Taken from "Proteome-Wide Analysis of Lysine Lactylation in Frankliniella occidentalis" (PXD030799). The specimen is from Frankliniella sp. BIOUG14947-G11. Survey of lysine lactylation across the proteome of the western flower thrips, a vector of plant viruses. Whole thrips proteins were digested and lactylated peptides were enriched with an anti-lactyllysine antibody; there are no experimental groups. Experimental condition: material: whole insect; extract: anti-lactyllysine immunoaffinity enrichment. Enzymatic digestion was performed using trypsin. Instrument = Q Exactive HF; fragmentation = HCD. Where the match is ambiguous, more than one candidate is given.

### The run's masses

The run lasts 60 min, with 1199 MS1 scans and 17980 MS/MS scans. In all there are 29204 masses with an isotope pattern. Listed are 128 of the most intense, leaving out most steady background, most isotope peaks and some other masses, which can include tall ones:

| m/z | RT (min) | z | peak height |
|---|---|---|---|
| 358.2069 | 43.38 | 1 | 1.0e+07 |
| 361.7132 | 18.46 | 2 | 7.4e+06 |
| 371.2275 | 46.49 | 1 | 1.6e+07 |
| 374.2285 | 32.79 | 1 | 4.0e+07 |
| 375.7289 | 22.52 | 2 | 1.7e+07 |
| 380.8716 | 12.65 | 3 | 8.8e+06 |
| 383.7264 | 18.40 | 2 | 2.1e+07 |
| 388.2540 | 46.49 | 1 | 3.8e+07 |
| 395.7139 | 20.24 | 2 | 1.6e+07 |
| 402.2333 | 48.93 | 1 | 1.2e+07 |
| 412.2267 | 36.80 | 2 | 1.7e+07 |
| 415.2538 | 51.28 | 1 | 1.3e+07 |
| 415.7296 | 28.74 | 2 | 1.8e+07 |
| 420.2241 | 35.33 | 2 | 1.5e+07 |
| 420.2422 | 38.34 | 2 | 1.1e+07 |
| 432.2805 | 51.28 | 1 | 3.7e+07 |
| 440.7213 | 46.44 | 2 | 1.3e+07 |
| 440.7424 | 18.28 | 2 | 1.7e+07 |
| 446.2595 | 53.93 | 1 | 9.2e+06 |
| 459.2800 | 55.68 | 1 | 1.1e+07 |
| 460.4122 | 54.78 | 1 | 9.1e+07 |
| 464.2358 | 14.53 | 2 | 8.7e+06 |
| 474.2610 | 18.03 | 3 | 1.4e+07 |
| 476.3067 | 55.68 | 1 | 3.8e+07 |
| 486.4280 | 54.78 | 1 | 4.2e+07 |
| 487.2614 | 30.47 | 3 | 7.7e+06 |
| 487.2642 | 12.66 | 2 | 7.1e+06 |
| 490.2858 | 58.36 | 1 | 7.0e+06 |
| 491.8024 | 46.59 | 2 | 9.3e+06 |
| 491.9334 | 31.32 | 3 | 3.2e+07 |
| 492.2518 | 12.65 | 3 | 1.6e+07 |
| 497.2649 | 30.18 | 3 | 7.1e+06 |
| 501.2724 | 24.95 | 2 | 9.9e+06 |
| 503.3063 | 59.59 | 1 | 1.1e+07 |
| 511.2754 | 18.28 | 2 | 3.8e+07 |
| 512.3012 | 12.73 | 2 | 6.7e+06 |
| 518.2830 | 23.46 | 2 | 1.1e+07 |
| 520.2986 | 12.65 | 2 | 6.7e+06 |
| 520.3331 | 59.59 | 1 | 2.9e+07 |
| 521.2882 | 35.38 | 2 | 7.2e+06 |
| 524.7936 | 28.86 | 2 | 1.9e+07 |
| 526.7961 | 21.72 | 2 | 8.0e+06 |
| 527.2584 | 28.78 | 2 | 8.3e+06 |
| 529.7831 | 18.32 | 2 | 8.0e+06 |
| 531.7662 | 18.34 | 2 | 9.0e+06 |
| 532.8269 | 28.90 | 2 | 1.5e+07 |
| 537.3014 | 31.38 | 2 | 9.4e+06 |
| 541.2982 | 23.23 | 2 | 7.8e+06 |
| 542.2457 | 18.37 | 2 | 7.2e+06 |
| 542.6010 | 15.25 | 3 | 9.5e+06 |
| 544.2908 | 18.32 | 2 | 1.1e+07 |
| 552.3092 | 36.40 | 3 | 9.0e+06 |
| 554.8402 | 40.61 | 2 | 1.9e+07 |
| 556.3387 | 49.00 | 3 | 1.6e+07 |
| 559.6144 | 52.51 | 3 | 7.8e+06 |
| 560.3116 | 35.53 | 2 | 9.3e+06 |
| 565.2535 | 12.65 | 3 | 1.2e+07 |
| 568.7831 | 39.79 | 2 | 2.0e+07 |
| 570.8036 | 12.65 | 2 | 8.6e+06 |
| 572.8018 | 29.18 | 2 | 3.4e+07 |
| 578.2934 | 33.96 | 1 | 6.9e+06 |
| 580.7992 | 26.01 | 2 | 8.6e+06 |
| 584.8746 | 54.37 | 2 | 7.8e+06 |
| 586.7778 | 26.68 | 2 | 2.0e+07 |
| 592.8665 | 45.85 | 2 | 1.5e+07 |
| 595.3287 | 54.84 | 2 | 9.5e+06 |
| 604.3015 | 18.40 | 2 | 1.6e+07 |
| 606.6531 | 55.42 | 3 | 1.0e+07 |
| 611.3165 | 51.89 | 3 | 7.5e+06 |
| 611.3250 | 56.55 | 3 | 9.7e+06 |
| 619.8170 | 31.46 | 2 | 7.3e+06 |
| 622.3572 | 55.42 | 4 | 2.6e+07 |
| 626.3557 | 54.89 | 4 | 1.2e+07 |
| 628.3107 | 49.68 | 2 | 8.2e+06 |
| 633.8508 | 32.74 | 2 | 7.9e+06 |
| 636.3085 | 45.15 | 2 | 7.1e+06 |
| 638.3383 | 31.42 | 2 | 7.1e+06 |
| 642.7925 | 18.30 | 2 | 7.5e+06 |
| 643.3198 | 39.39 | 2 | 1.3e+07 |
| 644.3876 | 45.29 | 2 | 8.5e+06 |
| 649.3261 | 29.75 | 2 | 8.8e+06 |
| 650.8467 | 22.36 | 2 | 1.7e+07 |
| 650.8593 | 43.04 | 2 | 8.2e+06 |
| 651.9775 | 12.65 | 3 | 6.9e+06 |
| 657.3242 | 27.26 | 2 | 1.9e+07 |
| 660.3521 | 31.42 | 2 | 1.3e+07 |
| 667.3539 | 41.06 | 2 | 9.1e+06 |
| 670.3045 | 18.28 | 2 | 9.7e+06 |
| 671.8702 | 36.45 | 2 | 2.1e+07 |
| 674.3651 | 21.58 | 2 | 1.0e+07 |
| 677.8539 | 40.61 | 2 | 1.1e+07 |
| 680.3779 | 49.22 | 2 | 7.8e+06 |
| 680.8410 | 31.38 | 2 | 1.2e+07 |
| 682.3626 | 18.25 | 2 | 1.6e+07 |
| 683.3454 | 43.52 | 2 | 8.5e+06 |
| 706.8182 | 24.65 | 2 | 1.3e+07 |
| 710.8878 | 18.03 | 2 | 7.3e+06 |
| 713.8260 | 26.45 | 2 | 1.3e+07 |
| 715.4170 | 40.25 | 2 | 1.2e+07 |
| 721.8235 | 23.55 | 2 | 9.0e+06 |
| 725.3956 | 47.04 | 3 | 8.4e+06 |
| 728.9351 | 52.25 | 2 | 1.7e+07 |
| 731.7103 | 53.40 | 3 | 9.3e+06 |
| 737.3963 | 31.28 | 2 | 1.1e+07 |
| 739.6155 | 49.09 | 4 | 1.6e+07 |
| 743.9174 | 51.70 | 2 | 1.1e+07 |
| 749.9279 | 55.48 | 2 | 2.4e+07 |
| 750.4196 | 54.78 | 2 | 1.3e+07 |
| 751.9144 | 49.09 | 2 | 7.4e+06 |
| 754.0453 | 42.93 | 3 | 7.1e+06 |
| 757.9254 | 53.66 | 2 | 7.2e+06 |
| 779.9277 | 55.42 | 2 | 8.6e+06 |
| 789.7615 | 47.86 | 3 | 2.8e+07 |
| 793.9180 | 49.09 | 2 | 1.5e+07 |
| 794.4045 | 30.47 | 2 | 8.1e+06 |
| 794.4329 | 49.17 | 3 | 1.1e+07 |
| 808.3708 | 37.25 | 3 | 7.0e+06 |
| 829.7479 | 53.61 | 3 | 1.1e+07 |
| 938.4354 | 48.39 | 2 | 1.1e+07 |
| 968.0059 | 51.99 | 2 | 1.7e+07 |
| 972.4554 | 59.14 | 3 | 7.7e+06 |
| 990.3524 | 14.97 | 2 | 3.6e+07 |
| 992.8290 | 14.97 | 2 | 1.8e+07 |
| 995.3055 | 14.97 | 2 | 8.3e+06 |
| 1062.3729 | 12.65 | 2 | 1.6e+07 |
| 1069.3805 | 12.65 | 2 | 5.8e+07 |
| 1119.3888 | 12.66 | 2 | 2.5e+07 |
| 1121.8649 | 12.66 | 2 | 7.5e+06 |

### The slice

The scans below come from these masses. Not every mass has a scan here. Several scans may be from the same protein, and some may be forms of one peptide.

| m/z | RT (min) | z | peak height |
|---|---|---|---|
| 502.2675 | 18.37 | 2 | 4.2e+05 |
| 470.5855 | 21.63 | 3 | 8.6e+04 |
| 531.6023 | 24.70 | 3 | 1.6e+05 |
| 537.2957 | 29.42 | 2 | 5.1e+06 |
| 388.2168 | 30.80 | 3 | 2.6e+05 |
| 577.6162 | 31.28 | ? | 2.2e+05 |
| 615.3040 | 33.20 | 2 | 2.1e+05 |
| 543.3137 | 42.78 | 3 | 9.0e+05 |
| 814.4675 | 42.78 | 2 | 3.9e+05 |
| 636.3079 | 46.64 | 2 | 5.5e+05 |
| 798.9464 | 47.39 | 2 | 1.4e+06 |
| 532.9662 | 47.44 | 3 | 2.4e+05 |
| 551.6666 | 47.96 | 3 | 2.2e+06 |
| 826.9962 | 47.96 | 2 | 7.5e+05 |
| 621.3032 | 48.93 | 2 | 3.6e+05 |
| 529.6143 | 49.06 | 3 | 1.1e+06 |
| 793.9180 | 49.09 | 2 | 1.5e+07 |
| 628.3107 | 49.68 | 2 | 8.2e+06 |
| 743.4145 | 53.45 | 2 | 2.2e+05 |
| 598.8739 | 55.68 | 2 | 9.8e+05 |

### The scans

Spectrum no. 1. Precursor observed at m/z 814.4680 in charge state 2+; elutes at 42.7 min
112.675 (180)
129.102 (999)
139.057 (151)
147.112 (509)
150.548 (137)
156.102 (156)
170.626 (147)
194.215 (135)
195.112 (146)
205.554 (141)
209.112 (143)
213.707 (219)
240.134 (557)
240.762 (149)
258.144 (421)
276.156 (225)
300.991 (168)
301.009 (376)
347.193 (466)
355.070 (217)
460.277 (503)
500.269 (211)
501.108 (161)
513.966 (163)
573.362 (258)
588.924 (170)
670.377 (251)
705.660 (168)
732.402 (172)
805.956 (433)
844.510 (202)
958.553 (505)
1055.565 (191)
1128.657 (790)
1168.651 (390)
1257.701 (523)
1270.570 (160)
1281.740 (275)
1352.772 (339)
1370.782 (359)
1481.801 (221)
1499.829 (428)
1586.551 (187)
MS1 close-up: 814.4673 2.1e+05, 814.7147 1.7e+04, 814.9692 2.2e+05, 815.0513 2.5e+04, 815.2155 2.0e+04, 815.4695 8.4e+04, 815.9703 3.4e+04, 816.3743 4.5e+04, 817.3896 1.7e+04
Annotation:
147.11  y1 +K
276.16  y2 +E
347.19  y3 +A
460.28  y4 +L
573.36  y5 +L
844.51  y7 +AK(+72.02)
958.55  y8 +N
1128.66  y10 +GL
1257.70  y11 +E
1370.78  y12 +L
1499.83  y13 +E
258.14  b2 +KE
500.27  b4 +LE
670.38  b6 +GL
1055.57  b9 +NAK(+72.02)
1168.65  b10 +L
1281.74  b11 +L
1352.77  b12 +A
1481.80  b13 +E
129.10  y1-H2O
240.13  b2-H2O
732.40  b13-H2O²⁺
805.96  p-NH3²⁺
Hits:
1. KELEGLNAK(+72.02)LLAEK: strong

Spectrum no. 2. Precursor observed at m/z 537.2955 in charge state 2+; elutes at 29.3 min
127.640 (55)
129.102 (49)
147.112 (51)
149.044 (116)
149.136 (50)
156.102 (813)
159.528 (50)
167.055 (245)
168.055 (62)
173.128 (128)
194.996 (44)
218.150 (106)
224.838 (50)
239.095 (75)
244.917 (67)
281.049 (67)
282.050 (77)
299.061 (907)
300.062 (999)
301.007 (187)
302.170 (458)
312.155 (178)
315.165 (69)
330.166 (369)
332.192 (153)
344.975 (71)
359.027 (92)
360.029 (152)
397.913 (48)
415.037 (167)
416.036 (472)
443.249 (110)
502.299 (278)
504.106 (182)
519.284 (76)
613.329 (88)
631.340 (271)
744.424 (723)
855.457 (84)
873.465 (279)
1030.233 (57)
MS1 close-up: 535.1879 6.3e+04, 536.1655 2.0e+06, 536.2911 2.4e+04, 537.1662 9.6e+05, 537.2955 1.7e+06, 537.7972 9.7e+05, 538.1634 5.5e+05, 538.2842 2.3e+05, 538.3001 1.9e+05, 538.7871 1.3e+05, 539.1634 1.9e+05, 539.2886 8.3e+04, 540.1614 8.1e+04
Annotation:
147.11  y1 +K
218.15  y2 +A
332.19  y3 +N
502.30  y5 +GL
631.34  y6 +E
744.42  y7 +L
873.47  y8 +E
330.17  b2 +K(+72.02)E
443.25  b3 +L
129.10  y1-H2O
613.33  y6-H2O
855.46  y8-H2O
312.16  b2-H2O
173.13  a1
302.17  a2
Hits:
1. K(+72.02)ELEGLNAK: strong

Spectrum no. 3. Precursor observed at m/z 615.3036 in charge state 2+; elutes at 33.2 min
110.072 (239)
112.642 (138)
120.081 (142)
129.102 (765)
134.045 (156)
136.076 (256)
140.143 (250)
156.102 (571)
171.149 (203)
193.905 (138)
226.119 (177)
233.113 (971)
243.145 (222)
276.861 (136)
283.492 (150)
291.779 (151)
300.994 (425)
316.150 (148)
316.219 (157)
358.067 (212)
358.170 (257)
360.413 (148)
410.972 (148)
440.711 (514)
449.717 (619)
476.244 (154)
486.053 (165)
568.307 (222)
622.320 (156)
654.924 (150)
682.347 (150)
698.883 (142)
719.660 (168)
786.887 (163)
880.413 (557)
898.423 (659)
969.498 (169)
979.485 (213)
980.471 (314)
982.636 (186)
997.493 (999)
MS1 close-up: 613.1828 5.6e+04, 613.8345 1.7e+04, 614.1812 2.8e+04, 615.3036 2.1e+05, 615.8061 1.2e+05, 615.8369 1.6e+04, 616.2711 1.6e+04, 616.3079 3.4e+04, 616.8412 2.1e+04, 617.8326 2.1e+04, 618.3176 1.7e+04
Annotation:
134.05  y1 +D
233.11  y2 +V
243.15  b2 +NK
358.17  b3 +D
568.31  b5 +PL
682.35  b6 +N
898.42  b8 +DT
449.72  b8²⁺
997.49  b9 +V
226.12  b2-NH3
880.41  b8-H2O
440.71  b8-H2O²⁺
979.49  b9-H2O
980.47  b9-NH3
969.50  a9
316.15  internal DTV
Hits:
1. NKDPLNDTVVD: very strong

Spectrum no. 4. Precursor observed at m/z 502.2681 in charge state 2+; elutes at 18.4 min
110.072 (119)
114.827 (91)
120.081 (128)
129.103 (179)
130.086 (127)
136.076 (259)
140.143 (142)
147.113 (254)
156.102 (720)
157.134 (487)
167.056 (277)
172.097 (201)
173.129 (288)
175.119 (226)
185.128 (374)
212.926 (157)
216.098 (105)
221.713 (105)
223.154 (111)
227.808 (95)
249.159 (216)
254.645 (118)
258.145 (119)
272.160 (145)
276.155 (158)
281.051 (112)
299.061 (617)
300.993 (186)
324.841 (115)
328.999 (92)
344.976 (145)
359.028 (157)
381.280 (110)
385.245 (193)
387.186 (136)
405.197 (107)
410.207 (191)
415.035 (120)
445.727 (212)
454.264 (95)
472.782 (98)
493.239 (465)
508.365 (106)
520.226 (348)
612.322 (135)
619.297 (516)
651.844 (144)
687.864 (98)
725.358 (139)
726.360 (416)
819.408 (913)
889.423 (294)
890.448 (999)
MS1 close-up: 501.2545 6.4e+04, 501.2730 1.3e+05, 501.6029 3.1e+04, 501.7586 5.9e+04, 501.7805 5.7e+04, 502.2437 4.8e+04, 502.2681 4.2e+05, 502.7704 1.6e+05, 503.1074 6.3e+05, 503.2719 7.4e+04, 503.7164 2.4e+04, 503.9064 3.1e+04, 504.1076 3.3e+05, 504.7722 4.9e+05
Annotation:
147.11  y1 +K
276.16  y2 +E
405.20  y3 +E
520.23  y4 +D
619.30  y5 +V
819.41  y6 +K(+72.02)
410.21  y6²⁺
890.45  y7 +A
445.73  y7²⁺
185.13  b2 +IA
385.25  b3 +K(+72.02)
129.10  y1-H2O
130.09  y1-NH3
258.15  y2-H2O
387.19  y3-H2O
157.13  a2
272.16  internal AK(+72.02)
Hits:
1. IAK(+72.02)VDEEK: strong

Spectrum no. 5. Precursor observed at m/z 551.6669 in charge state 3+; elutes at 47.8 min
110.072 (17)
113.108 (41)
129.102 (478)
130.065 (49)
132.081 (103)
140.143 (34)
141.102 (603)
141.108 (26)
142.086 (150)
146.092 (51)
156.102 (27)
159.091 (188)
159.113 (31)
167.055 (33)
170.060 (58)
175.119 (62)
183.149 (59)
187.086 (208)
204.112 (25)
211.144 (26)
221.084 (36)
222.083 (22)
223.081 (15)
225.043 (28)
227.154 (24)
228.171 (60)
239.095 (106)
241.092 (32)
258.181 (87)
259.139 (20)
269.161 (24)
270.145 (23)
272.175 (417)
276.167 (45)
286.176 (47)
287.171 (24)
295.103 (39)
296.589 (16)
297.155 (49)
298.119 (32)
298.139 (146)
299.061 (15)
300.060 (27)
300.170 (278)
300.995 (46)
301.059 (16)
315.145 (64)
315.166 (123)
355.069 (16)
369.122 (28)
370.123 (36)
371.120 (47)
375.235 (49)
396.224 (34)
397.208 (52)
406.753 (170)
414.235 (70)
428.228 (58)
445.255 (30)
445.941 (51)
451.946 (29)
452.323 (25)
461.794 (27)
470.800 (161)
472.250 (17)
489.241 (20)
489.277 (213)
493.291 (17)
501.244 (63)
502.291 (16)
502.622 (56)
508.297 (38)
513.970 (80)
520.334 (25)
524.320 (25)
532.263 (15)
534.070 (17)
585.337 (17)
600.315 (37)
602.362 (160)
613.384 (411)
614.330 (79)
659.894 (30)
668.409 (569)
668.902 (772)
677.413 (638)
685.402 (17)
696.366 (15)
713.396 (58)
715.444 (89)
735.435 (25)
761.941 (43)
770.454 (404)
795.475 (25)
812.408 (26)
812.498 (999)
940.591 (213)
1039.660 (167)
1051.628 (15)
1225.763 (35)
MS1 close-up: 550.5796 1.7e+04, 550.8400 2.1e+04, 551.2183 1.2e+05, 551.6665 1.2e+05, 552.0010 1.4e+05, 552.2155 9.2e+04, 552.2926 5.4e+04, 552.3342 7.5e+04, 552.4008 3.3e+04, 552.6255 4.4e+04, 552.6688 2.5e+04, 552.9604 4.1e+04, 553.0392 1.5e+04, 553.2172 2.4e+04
Annotation:
175.12  y1 +R
276.17  y2 +T
375.24  y3 +V
489.28  y4 +N
602.36  y5 +L
715.44  y6 +L
812.50  y7 +P
406.75  y7²⁺
940.59  y8 +K
470.80  y8²⁺
1039.66  y9 +V
520.33  y9²⁺
1225.76  y10 +K(+58.01)
613.38  y10²⁺
677.41  y11²⁺ +Q
451.95  y11³⁺
770.45  y12²⁺ +W
513.97  y12³⁺
300.17  b2 +LW
428.23  b3 +Q
614.33  b4 +K(+58.01)
713.40  b5 +V
1051.63  b8 +KPL
259.14  y2-NH3
472.25  y4-NH3
585.34  y5-NH3
795.48  y7-NH3
461.79  y8-H2O²⁺
668.41  y11-H2O²⁺
668.90  y11-NH3²⁺
761.94  y12-NH3²⁺
696.37  b5-NH3
272.18  a2
685.40  a5
183.15  internal PL-CO
211.14  internal PL
228.17  internal VK
258.18  internal K(+58.01)V-CO
286.18  internal K(+58.01)V
287.17  internal QK(+58.01)-CO
315.15  internal WQ
315.17  internal QK(+58.01)
414.24  internal QK(+58.01)V
452.32  internal KPLL
501.24  internal WQK(+58.01)
600.32  internal WQK(+58.01)V
159.09  imm W
Hits:
1. LWQK(+58.01)VKPLLNVTR: moderate

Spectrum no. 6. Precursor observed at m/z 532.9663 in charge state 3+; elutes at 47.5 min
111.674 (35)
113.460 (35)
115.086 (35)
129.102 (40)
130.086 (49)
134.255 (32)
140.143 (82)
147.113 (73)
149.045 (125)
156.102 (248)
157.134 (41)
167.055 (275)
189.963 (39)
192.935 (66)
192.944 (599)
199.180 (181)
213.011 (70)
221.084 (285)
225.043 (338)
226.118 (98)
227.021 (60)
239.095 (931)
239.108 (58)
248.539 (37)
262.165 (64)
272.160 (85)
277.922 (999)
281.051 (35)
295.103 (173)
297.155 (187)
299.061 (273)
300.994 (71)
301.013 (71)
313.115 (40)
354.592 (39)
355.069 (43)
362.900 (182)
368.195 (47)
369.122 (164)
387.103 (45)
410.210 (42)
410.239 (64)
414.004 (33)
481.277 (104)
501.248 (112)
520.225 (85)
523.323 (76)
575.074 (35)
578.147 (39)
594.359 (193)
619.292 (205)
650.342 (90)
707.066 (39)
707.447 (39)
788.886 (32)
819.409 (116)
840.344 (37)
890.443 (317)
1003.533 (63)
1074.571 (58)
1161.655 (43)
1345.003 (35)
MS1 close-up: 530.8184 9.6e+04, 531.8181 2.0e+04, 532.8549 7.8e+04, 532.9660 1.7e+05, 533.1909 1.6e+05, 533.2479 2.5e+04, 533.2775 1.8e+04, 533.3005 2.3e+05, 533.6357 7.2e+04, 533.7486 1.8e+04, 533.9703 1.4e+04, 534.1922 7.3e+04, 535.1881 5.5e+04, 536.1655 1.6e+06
Relative to scan 4, the neutral mass is about 593.36 Da heavier. Recurring here: that scan's y1, y4, y5, y6, y6²⁺ and y7.
Annotation:
147.11  y1 +K
520.23  y4 +DEE
619.29  y5 +V
819.41  y6 +K(+72.02)
410.21  y6²⁺
890.44  y7 +A
1003.53  y8 +I
1074.57  y9 +A
650.34  y11²⁺ +PQ
523.32  b5
594.36  b6 +A
707.45  b7 +I
129.10  y1-H2O
130.09  y1-NH3
199.18  a2
Hits:
1. IIAPQAIAK(+72.02)VDEEK: strong

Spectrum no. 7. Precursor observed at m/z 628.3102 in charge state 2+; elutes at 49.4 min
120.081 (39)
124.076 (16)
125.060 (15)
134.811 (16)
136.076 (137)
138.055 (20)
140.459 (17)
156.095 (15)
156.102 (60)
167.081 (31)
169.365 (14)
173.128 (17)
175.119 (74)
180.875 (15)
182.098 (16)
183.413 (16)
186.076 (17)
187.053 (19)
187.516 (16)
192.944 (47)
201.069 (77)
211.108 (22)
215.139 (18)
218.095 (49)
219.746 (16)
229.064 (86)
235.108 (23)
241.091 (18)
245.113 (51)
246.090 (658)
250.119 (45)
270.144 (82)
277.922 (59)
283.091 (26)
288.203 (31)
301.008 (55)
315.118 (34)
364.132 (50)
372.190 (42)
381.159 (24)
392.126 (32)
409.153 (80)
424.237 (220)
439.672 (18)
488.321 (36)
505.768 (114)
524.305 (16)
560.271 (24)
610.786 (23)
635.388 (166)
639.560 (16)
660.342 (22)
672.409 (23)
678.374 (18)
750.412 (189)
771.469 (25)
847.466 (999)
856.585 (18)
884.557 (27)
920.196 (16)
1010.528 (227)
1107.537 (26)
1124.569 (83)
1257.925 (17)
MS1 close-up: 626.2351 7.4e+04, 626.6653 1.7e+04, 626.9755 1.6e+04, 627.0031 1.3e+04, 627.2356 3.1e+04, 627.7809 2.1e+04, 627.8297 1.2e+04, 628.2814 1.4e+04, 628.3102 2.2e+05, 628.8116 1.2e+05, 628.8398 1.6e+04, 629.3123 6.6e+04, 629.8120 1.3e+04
Annotation:
175.12  y1 +R
288.20  y2 +L
488.32  y3 +K(+72.02)
635.39  y4 +F
750.41  y5 +D
847.47  y6 +P
424.24  y6²⁺
1010.53  y7 +Y
505.77  y7²⁺
1124.57  y8 +N
246.09  b2 +MN
409.15  b3 +Y
1107.54  y8-NH3
229.06  b2-NH3
392.13  b3-NH3
218.10  a2
381.16  a3
560.27  internal PDFK(+72.02)
120.08  imm F
136.08  imm Y
Hits:
1. MNYPDFK(+72.02)LR: strong

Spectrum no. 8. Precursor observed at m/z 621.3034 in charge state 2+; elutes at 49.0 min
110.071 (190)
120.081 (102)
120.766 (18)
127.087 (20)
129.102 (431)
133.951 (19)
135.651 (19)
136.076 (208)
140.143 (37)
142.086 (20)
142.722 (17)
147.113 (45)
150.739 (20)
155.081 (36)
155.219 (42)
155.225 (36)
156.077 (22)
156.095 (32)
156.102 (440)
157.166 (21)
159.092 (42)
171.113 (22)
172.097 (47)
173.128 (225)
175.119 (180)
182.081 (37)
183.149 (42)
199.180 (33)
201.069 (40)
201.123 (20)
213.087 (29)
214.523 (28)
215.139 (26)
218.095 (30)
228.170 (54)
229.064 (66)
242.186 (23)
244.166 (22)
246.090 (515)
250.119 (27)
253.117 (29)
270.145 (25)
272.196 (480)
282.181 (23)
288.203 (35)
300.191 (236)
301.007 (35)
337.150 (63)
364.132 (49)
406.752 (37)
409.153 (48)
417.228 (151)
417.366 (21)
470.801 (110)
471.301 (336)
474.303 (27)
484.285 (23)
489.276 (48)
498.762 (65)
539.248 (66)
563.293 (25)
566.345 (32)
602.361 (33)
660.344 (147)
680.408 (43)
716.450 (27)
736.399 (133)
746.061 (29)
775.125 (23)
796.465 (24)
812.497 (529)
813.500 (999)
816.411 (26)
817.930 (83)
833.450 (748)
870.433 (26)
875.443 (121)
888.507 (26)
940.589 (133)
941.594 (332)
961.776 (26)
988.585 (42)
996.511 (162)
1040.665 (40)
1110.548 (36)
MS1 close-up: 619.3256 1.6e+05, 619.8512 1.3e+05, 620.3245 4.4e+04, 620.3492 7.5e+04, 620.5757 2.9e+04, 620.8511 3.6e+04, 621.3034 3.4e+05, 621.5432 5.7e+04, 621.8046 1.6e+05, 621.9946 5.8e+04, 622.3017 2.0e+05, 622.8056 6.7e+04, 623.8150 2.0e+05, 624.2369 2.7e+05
Against scan 7, this peptide measures about 14.01 Da lighter. Shared peaks include that scan's b2, b3, y1 and y2. Moved by the same mass, divided by the ion's charge: scan 7's y3 to 474.30, y5 to 736.40, y6 to 833.45, y6²⁺ to 417.23, y7 to 996.51.
Annotation:
175.12  y1 +R
288.20  y2 +L
474.30  y3 +K(+58.01)
736.40  y5 +DF
833.45  y6 +P
417.23  y6²⁺
996.51  y7 +Y
498.76  y7²⁺
1110.55  y8 +N
246.09  b2 +MN
409.15  b3 +Y
229.06  b2-NH3
218.10  a2
120.08  imm F
136.08  imm Y
Hits:
1. MNYPDFK(+58.01)LR: moderate

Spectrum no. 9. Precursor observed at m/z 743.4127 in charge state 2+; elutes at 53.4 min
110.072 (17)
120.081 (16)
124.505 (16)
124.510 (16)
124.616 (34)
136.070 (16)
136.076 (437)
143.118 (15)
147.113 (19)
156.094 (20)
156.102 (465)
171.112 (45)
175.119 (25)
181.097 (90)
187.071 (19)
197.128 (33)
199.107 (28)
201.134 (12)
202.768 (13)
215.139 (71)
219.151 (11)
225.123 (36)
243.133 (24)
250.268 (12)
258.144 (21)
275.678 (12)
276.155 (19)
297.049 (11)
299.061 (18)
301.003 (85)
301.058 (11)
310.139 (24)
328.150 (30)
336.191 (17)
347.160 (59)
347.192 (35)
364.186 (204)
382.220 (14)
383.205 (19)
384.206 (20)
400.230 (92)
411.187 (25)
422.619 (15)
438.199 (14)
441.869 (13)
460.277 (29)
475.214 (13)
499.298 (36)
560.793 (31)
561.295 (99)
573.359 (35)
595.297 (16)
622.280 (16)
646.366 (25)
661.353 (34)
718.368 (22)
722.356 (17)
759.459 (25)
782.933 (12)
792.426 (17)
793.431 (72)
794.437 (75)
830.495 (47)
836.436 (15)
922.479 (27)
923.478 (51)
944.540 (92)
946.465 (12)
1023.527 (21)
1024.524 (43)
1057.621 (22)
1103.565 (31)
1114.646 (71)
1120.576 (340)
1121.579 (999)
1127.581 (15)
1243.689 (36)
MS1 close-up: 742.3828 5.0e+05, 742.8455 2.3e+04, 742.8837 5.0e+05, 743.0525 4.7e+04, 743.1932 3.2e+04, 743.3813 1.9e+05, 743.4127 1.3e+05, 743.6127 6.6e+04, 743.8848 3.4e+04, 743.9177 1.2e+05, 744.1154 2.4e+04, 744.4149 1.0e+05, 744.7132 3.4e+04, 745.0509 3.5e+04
Annotation:
147.11  y1 +K
276.16  y2 +E
347.19  y3 +A
460.28  y4 +L
573.36  y5 +L
759.46  y6 +K(+58.01)
830.50  y7 +A
944.54  y8 +N
1057.62  y9 +L
1114.65  y10 +G
1243.69  y11 +E
243.13  b2 +EL
258.14  y2-H2O
225.12  b2-H2O
411.19  b4-H2O
661.35  b12-H2O²⁺
215.14  a2
Hits:
1. ELEGLNAK(+58.01)LLAEK: weak

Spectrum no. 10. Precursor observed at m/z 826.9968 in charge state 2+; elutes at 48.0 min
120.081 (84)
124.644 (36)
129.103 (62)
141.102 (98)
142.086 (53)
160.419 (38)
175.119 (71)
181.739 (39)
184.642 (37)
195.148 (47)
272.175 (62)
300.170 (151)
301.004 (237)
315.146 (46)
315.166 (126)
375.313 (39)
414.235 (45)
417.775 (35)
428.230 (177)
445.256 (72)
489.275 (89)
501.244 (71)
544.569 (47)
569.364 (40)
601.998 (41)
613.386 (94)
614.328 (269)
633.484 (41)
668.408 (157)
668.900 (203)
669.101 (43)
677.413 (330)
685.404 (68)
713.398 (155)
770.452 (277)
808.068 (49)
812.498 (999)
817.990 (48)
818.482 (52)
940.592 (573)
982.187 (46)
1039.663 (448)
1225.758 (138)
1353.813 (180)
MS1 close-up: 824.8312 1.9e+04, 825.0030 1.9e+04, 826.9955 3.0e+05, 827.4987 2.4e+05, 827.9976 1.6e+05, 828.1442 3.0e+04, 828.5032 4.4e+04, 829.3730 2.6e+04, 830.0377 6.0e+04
Annotation:
175.12  y1 +R
489.28  y4 +NVT
812.50  y7 +PLL
940.59  y8 +K
1039.66  y9 +V
1225.76  y10 +K(+58.01)
613.39  y10²⁺
1353.81  y11 +Q
677.41  y11²⁺
770.45  y12²⁺ +W
300.17  b2 +LW
428.23  b3 +Q
614.33  b4 +K(+58.01)
713.40  b5 +V
668.41  y11-H2O²⁺
668.90  y11-NH3²⁺
272.18  a2
685.40  a5
817.99  p-H2O²⁺
818.48  p-NH3²⁺
315.15  internal WQ
315.17  internal QK(+58.01)
414.24  internal QK(+58.01)V
501.24  internal WQK(+58.01)
Hits:
1. LWQK(+58.01)VKPLLNVTR: moderate

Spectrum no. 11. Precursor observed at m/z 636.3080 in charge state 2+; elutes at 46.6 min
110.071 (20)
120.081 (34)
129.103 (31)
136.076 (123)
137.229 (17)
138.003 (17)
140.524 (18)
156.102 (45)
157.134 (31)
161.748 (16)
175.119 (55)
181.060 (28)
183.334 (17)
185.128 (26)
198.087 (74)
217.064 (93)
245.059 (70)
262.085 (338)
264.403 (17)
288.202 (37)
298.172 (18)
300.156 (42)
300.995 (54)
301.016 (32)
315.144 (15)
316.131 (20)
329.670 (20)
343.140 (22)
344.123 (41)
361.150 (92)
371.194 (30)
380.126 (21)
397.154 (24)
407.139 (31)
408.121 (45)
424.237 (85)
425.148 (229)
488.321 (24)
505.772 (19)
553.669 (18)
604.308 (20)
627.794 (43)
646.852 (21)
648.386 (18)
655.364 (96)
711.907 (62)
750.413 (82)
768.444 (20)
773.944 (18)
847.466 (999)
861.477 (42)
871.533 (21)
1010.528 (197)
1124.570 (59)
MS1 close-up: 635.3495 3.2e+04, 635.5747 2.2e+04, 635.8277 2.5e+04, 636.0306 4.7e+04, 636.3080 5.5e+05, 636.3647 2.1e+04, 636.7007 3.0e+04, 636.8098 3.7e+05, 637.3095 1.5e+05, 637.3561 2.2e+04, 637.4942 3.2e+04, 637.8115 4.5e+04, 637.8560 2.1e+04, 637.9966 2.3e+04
Against scan 7, the neutral mass is about 16.00 Da heavier. Recurring here: scan 7's y2, y3, y5, y6, y6²⁺, y7, y7²⁺ and y8. Shifted by that mass: that scan's b2 to 262.09, b3 to 425.15.
Annotation:
175.12  y1 +R
288.20  y2 +L
488.32  y3 +K(+72.02)
750.41  y5 +DF
847.47  y6 +P
424.24  y6²⁺
1010.53  y7 +Y
505.77  y7²⁺
1124.57  y8 +N
262.09  b2 +M(+15.99)N
425.15  b3 +Y
198.09  b2-CH4SO
245.06  b2-NH3
361.15  b3-CH4SO
407.14  b3-H2O
408.12  b3-NH3
397.15  a3
604.31  p-CH4SO²⁺
627.79  p-NH3²⁺
120.08  imm F
136.08  imm Y
Hits:
1. M(+15.99)NYPDFK(+72.02)LR: strong

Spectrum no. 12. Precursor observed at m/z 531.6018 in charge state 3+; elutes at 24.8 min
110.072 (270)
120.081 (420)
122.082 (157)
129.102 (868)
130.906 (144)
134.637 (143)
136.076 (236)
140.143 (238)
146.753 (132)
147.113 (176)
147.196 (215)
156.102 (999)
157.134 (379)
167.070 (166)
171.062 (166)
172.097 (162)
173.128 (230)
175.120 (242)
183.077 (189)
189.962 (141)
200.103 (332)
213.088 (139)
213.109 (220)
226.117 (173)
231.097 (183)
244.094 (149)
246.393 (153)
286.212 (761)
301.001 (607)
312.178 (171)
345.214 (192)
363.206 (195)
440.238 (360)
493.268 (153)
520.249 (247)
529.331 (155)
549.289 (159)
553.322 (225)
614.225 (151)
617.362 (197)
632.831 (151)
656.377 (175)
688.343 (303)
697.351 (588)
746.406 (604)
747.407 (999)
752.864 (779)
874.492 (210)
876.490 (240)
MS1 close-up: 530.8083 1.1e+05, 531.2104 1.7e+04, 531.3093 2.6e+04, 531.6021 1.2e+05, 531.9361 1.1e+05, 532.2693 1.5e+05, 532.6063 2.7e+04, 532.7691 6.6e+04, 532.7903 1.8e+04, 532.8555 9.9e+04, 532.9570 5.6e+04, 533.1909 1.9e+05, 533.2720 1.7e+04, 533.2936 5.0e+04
Annotation:
175.12  y1 +R
617.36  y4 +EK(+72.02)L
746.41  y5 +E
874.49  y6 +K
632.83  y9²⁺ +NFE
697.35  y10²⁺ +E
200.10  b2 +AQ
493.27  y7-H2O²⁺
688.34  y10-H2O²⁺
752.86  y11-NH3²⁺
183.08  b2-NH3
120.08  imm F
Hits:
1. AQENFEKEEK(+72.02)LR: moderate

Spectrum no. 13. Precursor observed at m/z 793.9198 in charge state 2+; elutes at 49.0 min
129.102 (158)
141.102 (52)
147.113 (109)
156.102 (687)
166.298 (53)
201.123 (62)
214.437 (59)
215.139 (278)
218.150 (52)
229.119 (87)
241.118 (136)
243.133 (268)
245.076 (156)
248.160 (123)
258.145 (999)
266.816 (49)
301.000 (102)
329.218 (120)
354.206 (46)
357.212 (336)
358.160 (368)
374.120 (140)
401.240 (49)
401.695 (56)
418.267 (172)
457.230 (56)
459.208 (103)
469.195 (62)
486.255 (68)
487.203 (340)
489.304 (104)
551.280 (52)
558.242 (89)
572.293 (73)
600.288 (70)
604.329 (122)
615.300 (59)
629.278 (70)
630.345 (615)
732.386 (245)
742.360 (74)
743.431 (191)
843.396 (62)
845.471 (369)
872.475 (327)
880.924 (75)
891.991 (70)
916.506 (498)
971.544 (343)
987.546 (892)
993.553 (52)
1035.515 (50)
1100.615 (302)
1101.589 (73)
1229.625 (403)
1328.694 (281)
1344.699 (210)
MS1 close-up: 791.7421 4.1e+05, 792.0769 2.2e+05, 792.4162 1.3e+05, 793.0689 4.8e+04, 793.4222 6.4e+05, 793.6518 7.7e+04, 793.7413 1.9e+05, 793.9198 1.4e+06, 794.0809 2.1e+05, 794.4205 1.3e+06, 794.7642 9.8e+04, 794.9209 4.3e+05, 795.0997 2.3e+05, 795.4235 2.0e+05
Annotation:
147.11  y1 +K
218.15  y2 +A
489.30  y4 +K(+72.02)A
604.33  y5 +D
732.39  y6 +Q
845.47  y7 +L
916.51  y8 +A
987.55  y9 +A
1344.70  y12 +DEI
243.13  b2 +IE
358.16  b3 +D
487.20  b4 +E
600.29  b5 +I
742.36  b7 +AA
129.10  y1-H2O
201.12  y2-NH3
469.20  b4-H2O
215.14  a2
459.21  a4
572.29  a5
374.12  internal EDE
Hits:
1. IEDEIAALQDK(+72.02)AAK: strong

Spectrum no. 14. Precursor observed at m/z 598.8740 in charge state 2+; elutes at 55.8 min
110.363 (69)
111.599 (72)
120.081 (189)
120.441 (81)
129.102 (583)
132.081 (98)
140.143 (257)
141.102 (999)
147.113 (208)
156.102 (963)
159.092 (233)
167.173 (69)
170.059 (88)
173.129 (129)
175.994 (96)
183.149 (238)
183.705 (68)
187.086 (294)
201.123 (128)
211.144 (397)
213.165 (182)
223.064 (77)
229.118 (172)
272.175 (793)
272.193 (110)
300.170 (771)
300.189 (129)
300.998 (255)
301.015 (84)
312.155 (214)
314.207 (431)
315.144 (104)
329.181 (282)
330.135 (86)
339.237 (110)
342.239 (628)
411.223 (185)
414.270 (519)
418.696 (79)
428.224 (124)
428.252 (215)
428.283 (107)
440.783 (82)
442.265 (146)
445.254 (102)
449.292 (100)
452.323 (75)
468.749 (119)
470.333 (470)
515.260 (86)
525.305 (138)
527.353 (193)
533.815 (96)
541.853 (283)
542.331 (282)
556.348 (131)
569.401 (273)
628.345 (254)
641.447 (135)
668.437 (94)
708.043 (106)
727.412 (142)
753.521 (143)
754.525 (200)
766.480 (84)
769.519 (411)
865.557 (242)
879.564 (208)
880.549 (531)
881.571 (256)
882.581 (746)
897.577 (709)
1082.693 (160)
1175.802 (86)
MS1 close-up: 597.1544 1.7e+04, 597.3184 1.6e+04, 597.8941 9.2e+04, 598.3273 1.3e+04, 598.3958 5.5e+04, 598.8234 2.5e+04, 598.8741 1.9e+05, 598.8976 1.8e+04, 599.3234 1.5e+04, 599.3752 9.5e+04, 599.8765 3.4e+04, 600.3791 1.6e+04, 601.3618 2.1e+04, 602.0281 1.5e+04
Annotation:
342.24  y3 +PLL
470.33  y4 +K
569.40  y5 +V
769.52  y6 +K(+72.02)
897.58  y7 +Q
449.29  y7²⁺
542.33  y8²⁺ +W
300.17  b2 +LW
428.22  b3 +Q
628.35  b4 +K(+72.02)
727.41  b5 +V
452.32  y4-H2O
880.55  y7-NH3
440.78  y7-NH3²⁺
533.82  y8-NH3²⁺
272.18  a2
339.24  internal KPL
428.25  internal QK(+72.02)V
428.28  internal K(+72.02)VK
515.26  internal WQK(+72.02)
556.35  internal QK(+72.02)VK
159.09  imm W
Hits:
1. LWQK(+72.02)VKPLL: strong

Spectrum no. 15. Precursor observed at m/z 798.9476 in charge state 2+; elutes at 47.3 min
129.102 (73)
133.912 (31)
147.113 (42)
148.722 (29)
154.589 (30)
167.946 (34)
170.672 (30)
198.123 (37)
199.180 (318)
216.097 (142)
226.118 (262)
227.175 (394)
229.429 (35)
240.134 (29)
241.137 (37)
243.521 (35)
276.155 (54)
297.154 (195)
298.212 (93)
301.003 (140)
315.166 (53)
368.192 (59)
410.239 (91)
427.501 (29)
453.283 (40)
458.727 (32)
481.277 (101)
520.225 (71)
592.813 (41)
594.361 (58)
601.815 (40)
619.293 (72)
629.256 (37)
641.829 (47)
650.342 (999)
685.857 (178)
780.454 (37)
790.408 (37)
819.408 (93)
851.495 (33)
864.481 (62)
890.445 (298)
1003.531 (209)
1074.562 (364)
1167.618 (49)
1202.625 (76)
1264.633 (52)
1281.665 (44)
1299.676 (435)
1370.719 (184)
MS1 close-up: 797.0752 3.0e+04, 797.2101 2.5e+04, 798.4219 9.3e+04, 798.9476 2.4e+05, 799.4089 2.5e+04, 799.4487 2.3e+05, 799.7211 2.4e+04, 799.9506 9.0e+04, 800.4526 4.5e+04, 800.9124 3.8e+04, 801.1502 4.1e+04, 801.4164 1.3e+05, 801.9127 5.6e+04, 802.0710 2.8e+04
The same neutral mass as scan 6, at another charge and at about the same time. Recurring here: scan 6's y1, y4, y5, y6, y7, y8, y9 and y11²⁺.
Annotation:
147.11  y1 +K
276.16  y2 +E
520.23  y4 +DE
619.29  y5 +V
819.41  y6 +K(+72.02)
890.45  y7 +A
1003.53  y8 +I
1074.56  y9 +A
1202.63  y10 +Q
601.82  y10²⁺
1299.68  y11 +P
650.34  y11²⁺
1370.72  y12 +A
685.86  y12²⁺
227.18  b2 +II
298.21  b3 +A
594.36  b6 +PQA
129.10  y1-H2O
592.81  y10-H2O²⁺
1281.67  y11-H2O
641.83  y11-NH3²⁺
199.18  a2
198.12  internal PQ-CO
226.12  internal PQ
297.15  internal APQ
368.19  internal APQA
410.24  internal IAPQ
481.28  internal PQAIA
Hits:
1. IIAPQAIAK(+72.02)VDEEK: strong

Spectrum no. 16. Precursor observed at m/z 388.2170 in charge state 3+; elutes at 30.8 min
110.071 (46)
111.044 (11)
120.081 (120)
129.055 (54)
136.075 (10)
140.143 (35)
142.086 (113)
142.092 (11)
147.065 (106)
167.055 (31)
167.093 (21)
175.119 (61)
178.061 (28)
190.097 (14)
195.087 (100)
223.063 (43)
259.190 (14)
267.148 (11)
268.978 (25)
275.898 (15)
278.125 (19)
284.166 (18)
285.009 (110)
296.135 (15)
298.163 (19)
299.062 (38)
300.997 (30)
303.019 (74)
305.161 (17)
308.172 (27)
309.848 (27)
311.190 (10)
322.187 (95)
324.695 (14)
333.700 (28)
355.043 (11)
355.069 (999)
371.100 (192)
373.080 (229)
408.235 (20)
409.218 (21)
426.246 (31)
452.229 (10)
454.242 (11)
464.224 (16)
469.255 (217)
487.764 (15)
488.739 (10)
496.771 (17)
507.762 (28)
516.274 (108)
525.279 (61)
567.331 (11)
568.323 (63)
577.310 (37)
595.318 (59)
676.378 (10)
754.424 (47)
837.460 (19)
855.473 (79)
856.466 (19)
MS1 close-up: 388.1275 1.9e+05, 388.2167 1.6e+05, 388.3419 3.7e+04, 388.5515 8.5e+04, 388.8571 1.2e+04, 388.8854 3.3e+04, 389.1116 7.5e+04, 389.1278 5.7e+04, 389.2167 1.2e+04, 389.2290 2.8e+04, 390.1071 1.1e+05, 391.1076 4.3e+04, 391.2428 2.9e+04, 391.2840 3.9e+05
Annotation:
175.12  y1 +R
322.19  y2 +F
469.26  y3 +F
568.32  y4 +V
754.42  y5 +K(+58.01)
855.47  y6 +T
496.77  y7²⁺ +H
525.28  y8²⁺ +G
308.17  b3 +LGH
409.22  b4 +T
595.32  b5 +K(+58.01)
298.16  b5²⁺
305.16  y2-NH3
452.23  y3-NH3
837.46  y6-H2O
487.76  y7-H2O²⁺
516.27  y8-H2O²⁺
577.31  b5-H2O
676.38  b6-H2O
278.13  internal GHT-H2O
296.14  internal GHT
110.07  imm H
120.08  imm F
Hits:
1. LGHTK(+58.01)VFFR: very weak
2. IGHTK(+58.01)VFFR: very weak
I/L variants: identical fragment masses.

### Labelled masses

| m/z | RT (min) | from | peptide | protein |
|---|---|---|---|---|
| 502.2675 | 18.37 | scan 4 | IAK(+72.02)VDEEK | Myosin heavy chain, muscle isoform X3 (A0A9C6X1S5) |
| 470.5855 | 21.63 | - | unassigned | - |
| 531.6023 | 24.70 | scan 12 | AQENFEKEEK(+72.02)LR (uncertain) | Myosin heavy chain, muscle isoform X3 (A0A9C6X1S5), if the peptide is right |
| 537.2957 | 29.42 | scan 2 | K(+72.02)ELEGLNAK | Myosin heavy chain, muscle isoform X3 (A0A9C6X1S5) |
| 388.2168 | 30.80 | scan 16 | LGHTK(+58.01)VFFR (only a guess) | Myosin heavy chain, muscle isoform X3 (A0A9C6X1S5), if the peptide is right |
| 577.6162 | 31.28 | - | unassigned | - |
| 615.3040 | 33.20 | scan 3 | NKDPLNDTVVD | Myosin heavy chain, muscle isoform X3 (A0A9C6X1S5) |
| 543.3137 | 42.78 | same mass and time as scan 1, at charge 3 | KELEGLNAK(+72.02)LLAEK | Myosin heavy chain, muscle isoform X3 (A0A9C6X1S5) |
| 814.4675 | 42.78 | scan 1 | KELEGLNAK(+72.02)LLAEK | Myosin heavy chain, muscle isoform X3 (A0A9C6X1S5) |
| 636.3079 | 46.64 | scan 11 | M(+15.99)NYPDFK(+72.02)LR | Myosin heavy chain, muscle isoform X3 (A0A9C6X1S5) |
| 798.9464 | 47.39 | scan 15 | IIAPQAIAK(+72.02)VDEEK | Myosin heavy chain, muscle isoform X3 (A0A9C6X1S5) |
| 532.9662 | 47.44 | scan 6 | IIAPQAIAK(+72.02)VDEEK | Myosin heavy chain, muscle isoform X3 (A0A9C6X1S5) |
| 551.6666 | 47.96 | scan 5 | LWQK(+58.01)VKPLLNVTR (uncertain) | Myosin heavy chain, muscle isoform X3 (A0A9C6X1S5), if the peptide is right |
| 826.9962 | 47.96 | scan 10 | LWQK(+58.01)VKPLLNVTR (uncertain) | Myosin heavy chain, muscle isoform X3 (A0A9C6X1S5), if the peptide is right |
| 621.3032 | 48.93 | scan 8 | MNYPDFK(+58.01)LR (uncertain) | Myosin heavy chain, muscle isoform X3 (A0A9C6X1S5), if the peptide is right |
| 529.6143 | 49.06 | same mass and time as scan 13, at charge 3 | IEDEIAALQDK(+72.02)AAK | Myosin heavy chain, muscle isoform X3 (A0A9C6X1S5) |
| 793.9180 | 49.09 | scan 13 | IEDEIAALQDK(+72.02)AAK | Myosin heavy chain, muscle isoform X3 (A0A9C6X1S5) |
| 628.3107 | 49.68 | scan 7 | MNYPDFK(+72.02)LR | Myosin heavy chain, muscle isoform X3 (A0A9C6X1S5) |
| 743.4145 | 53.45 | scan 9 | ELEGLNAK(+58.01)LLAEK (only a guess) | Myosin heavy chain, muscle isoform X3 (A0A9C6X1S5), if the peptide is right |
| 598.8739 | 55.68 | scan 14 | LWQK(+72.02)VKPLL | Myosin heavy chain, muscle isoform X3 (A0A9C6X1S5) |

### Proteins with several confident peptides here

- Scans 1, 2, 3, 4, 6, 7, 11, 13, 14 and 15: 8 peptides of Myosin heavy chain, muscle isoform X3 (LOC113201709, A0A9C6X1S5, Frankliniella occidentalis). These scans cover residues 600-610, 721-729, 732-745, 838-846, 851-864 and 877-890 of its 1968 residues. Scans 5, 8, 9, 10, 12 and 16 may belong here too.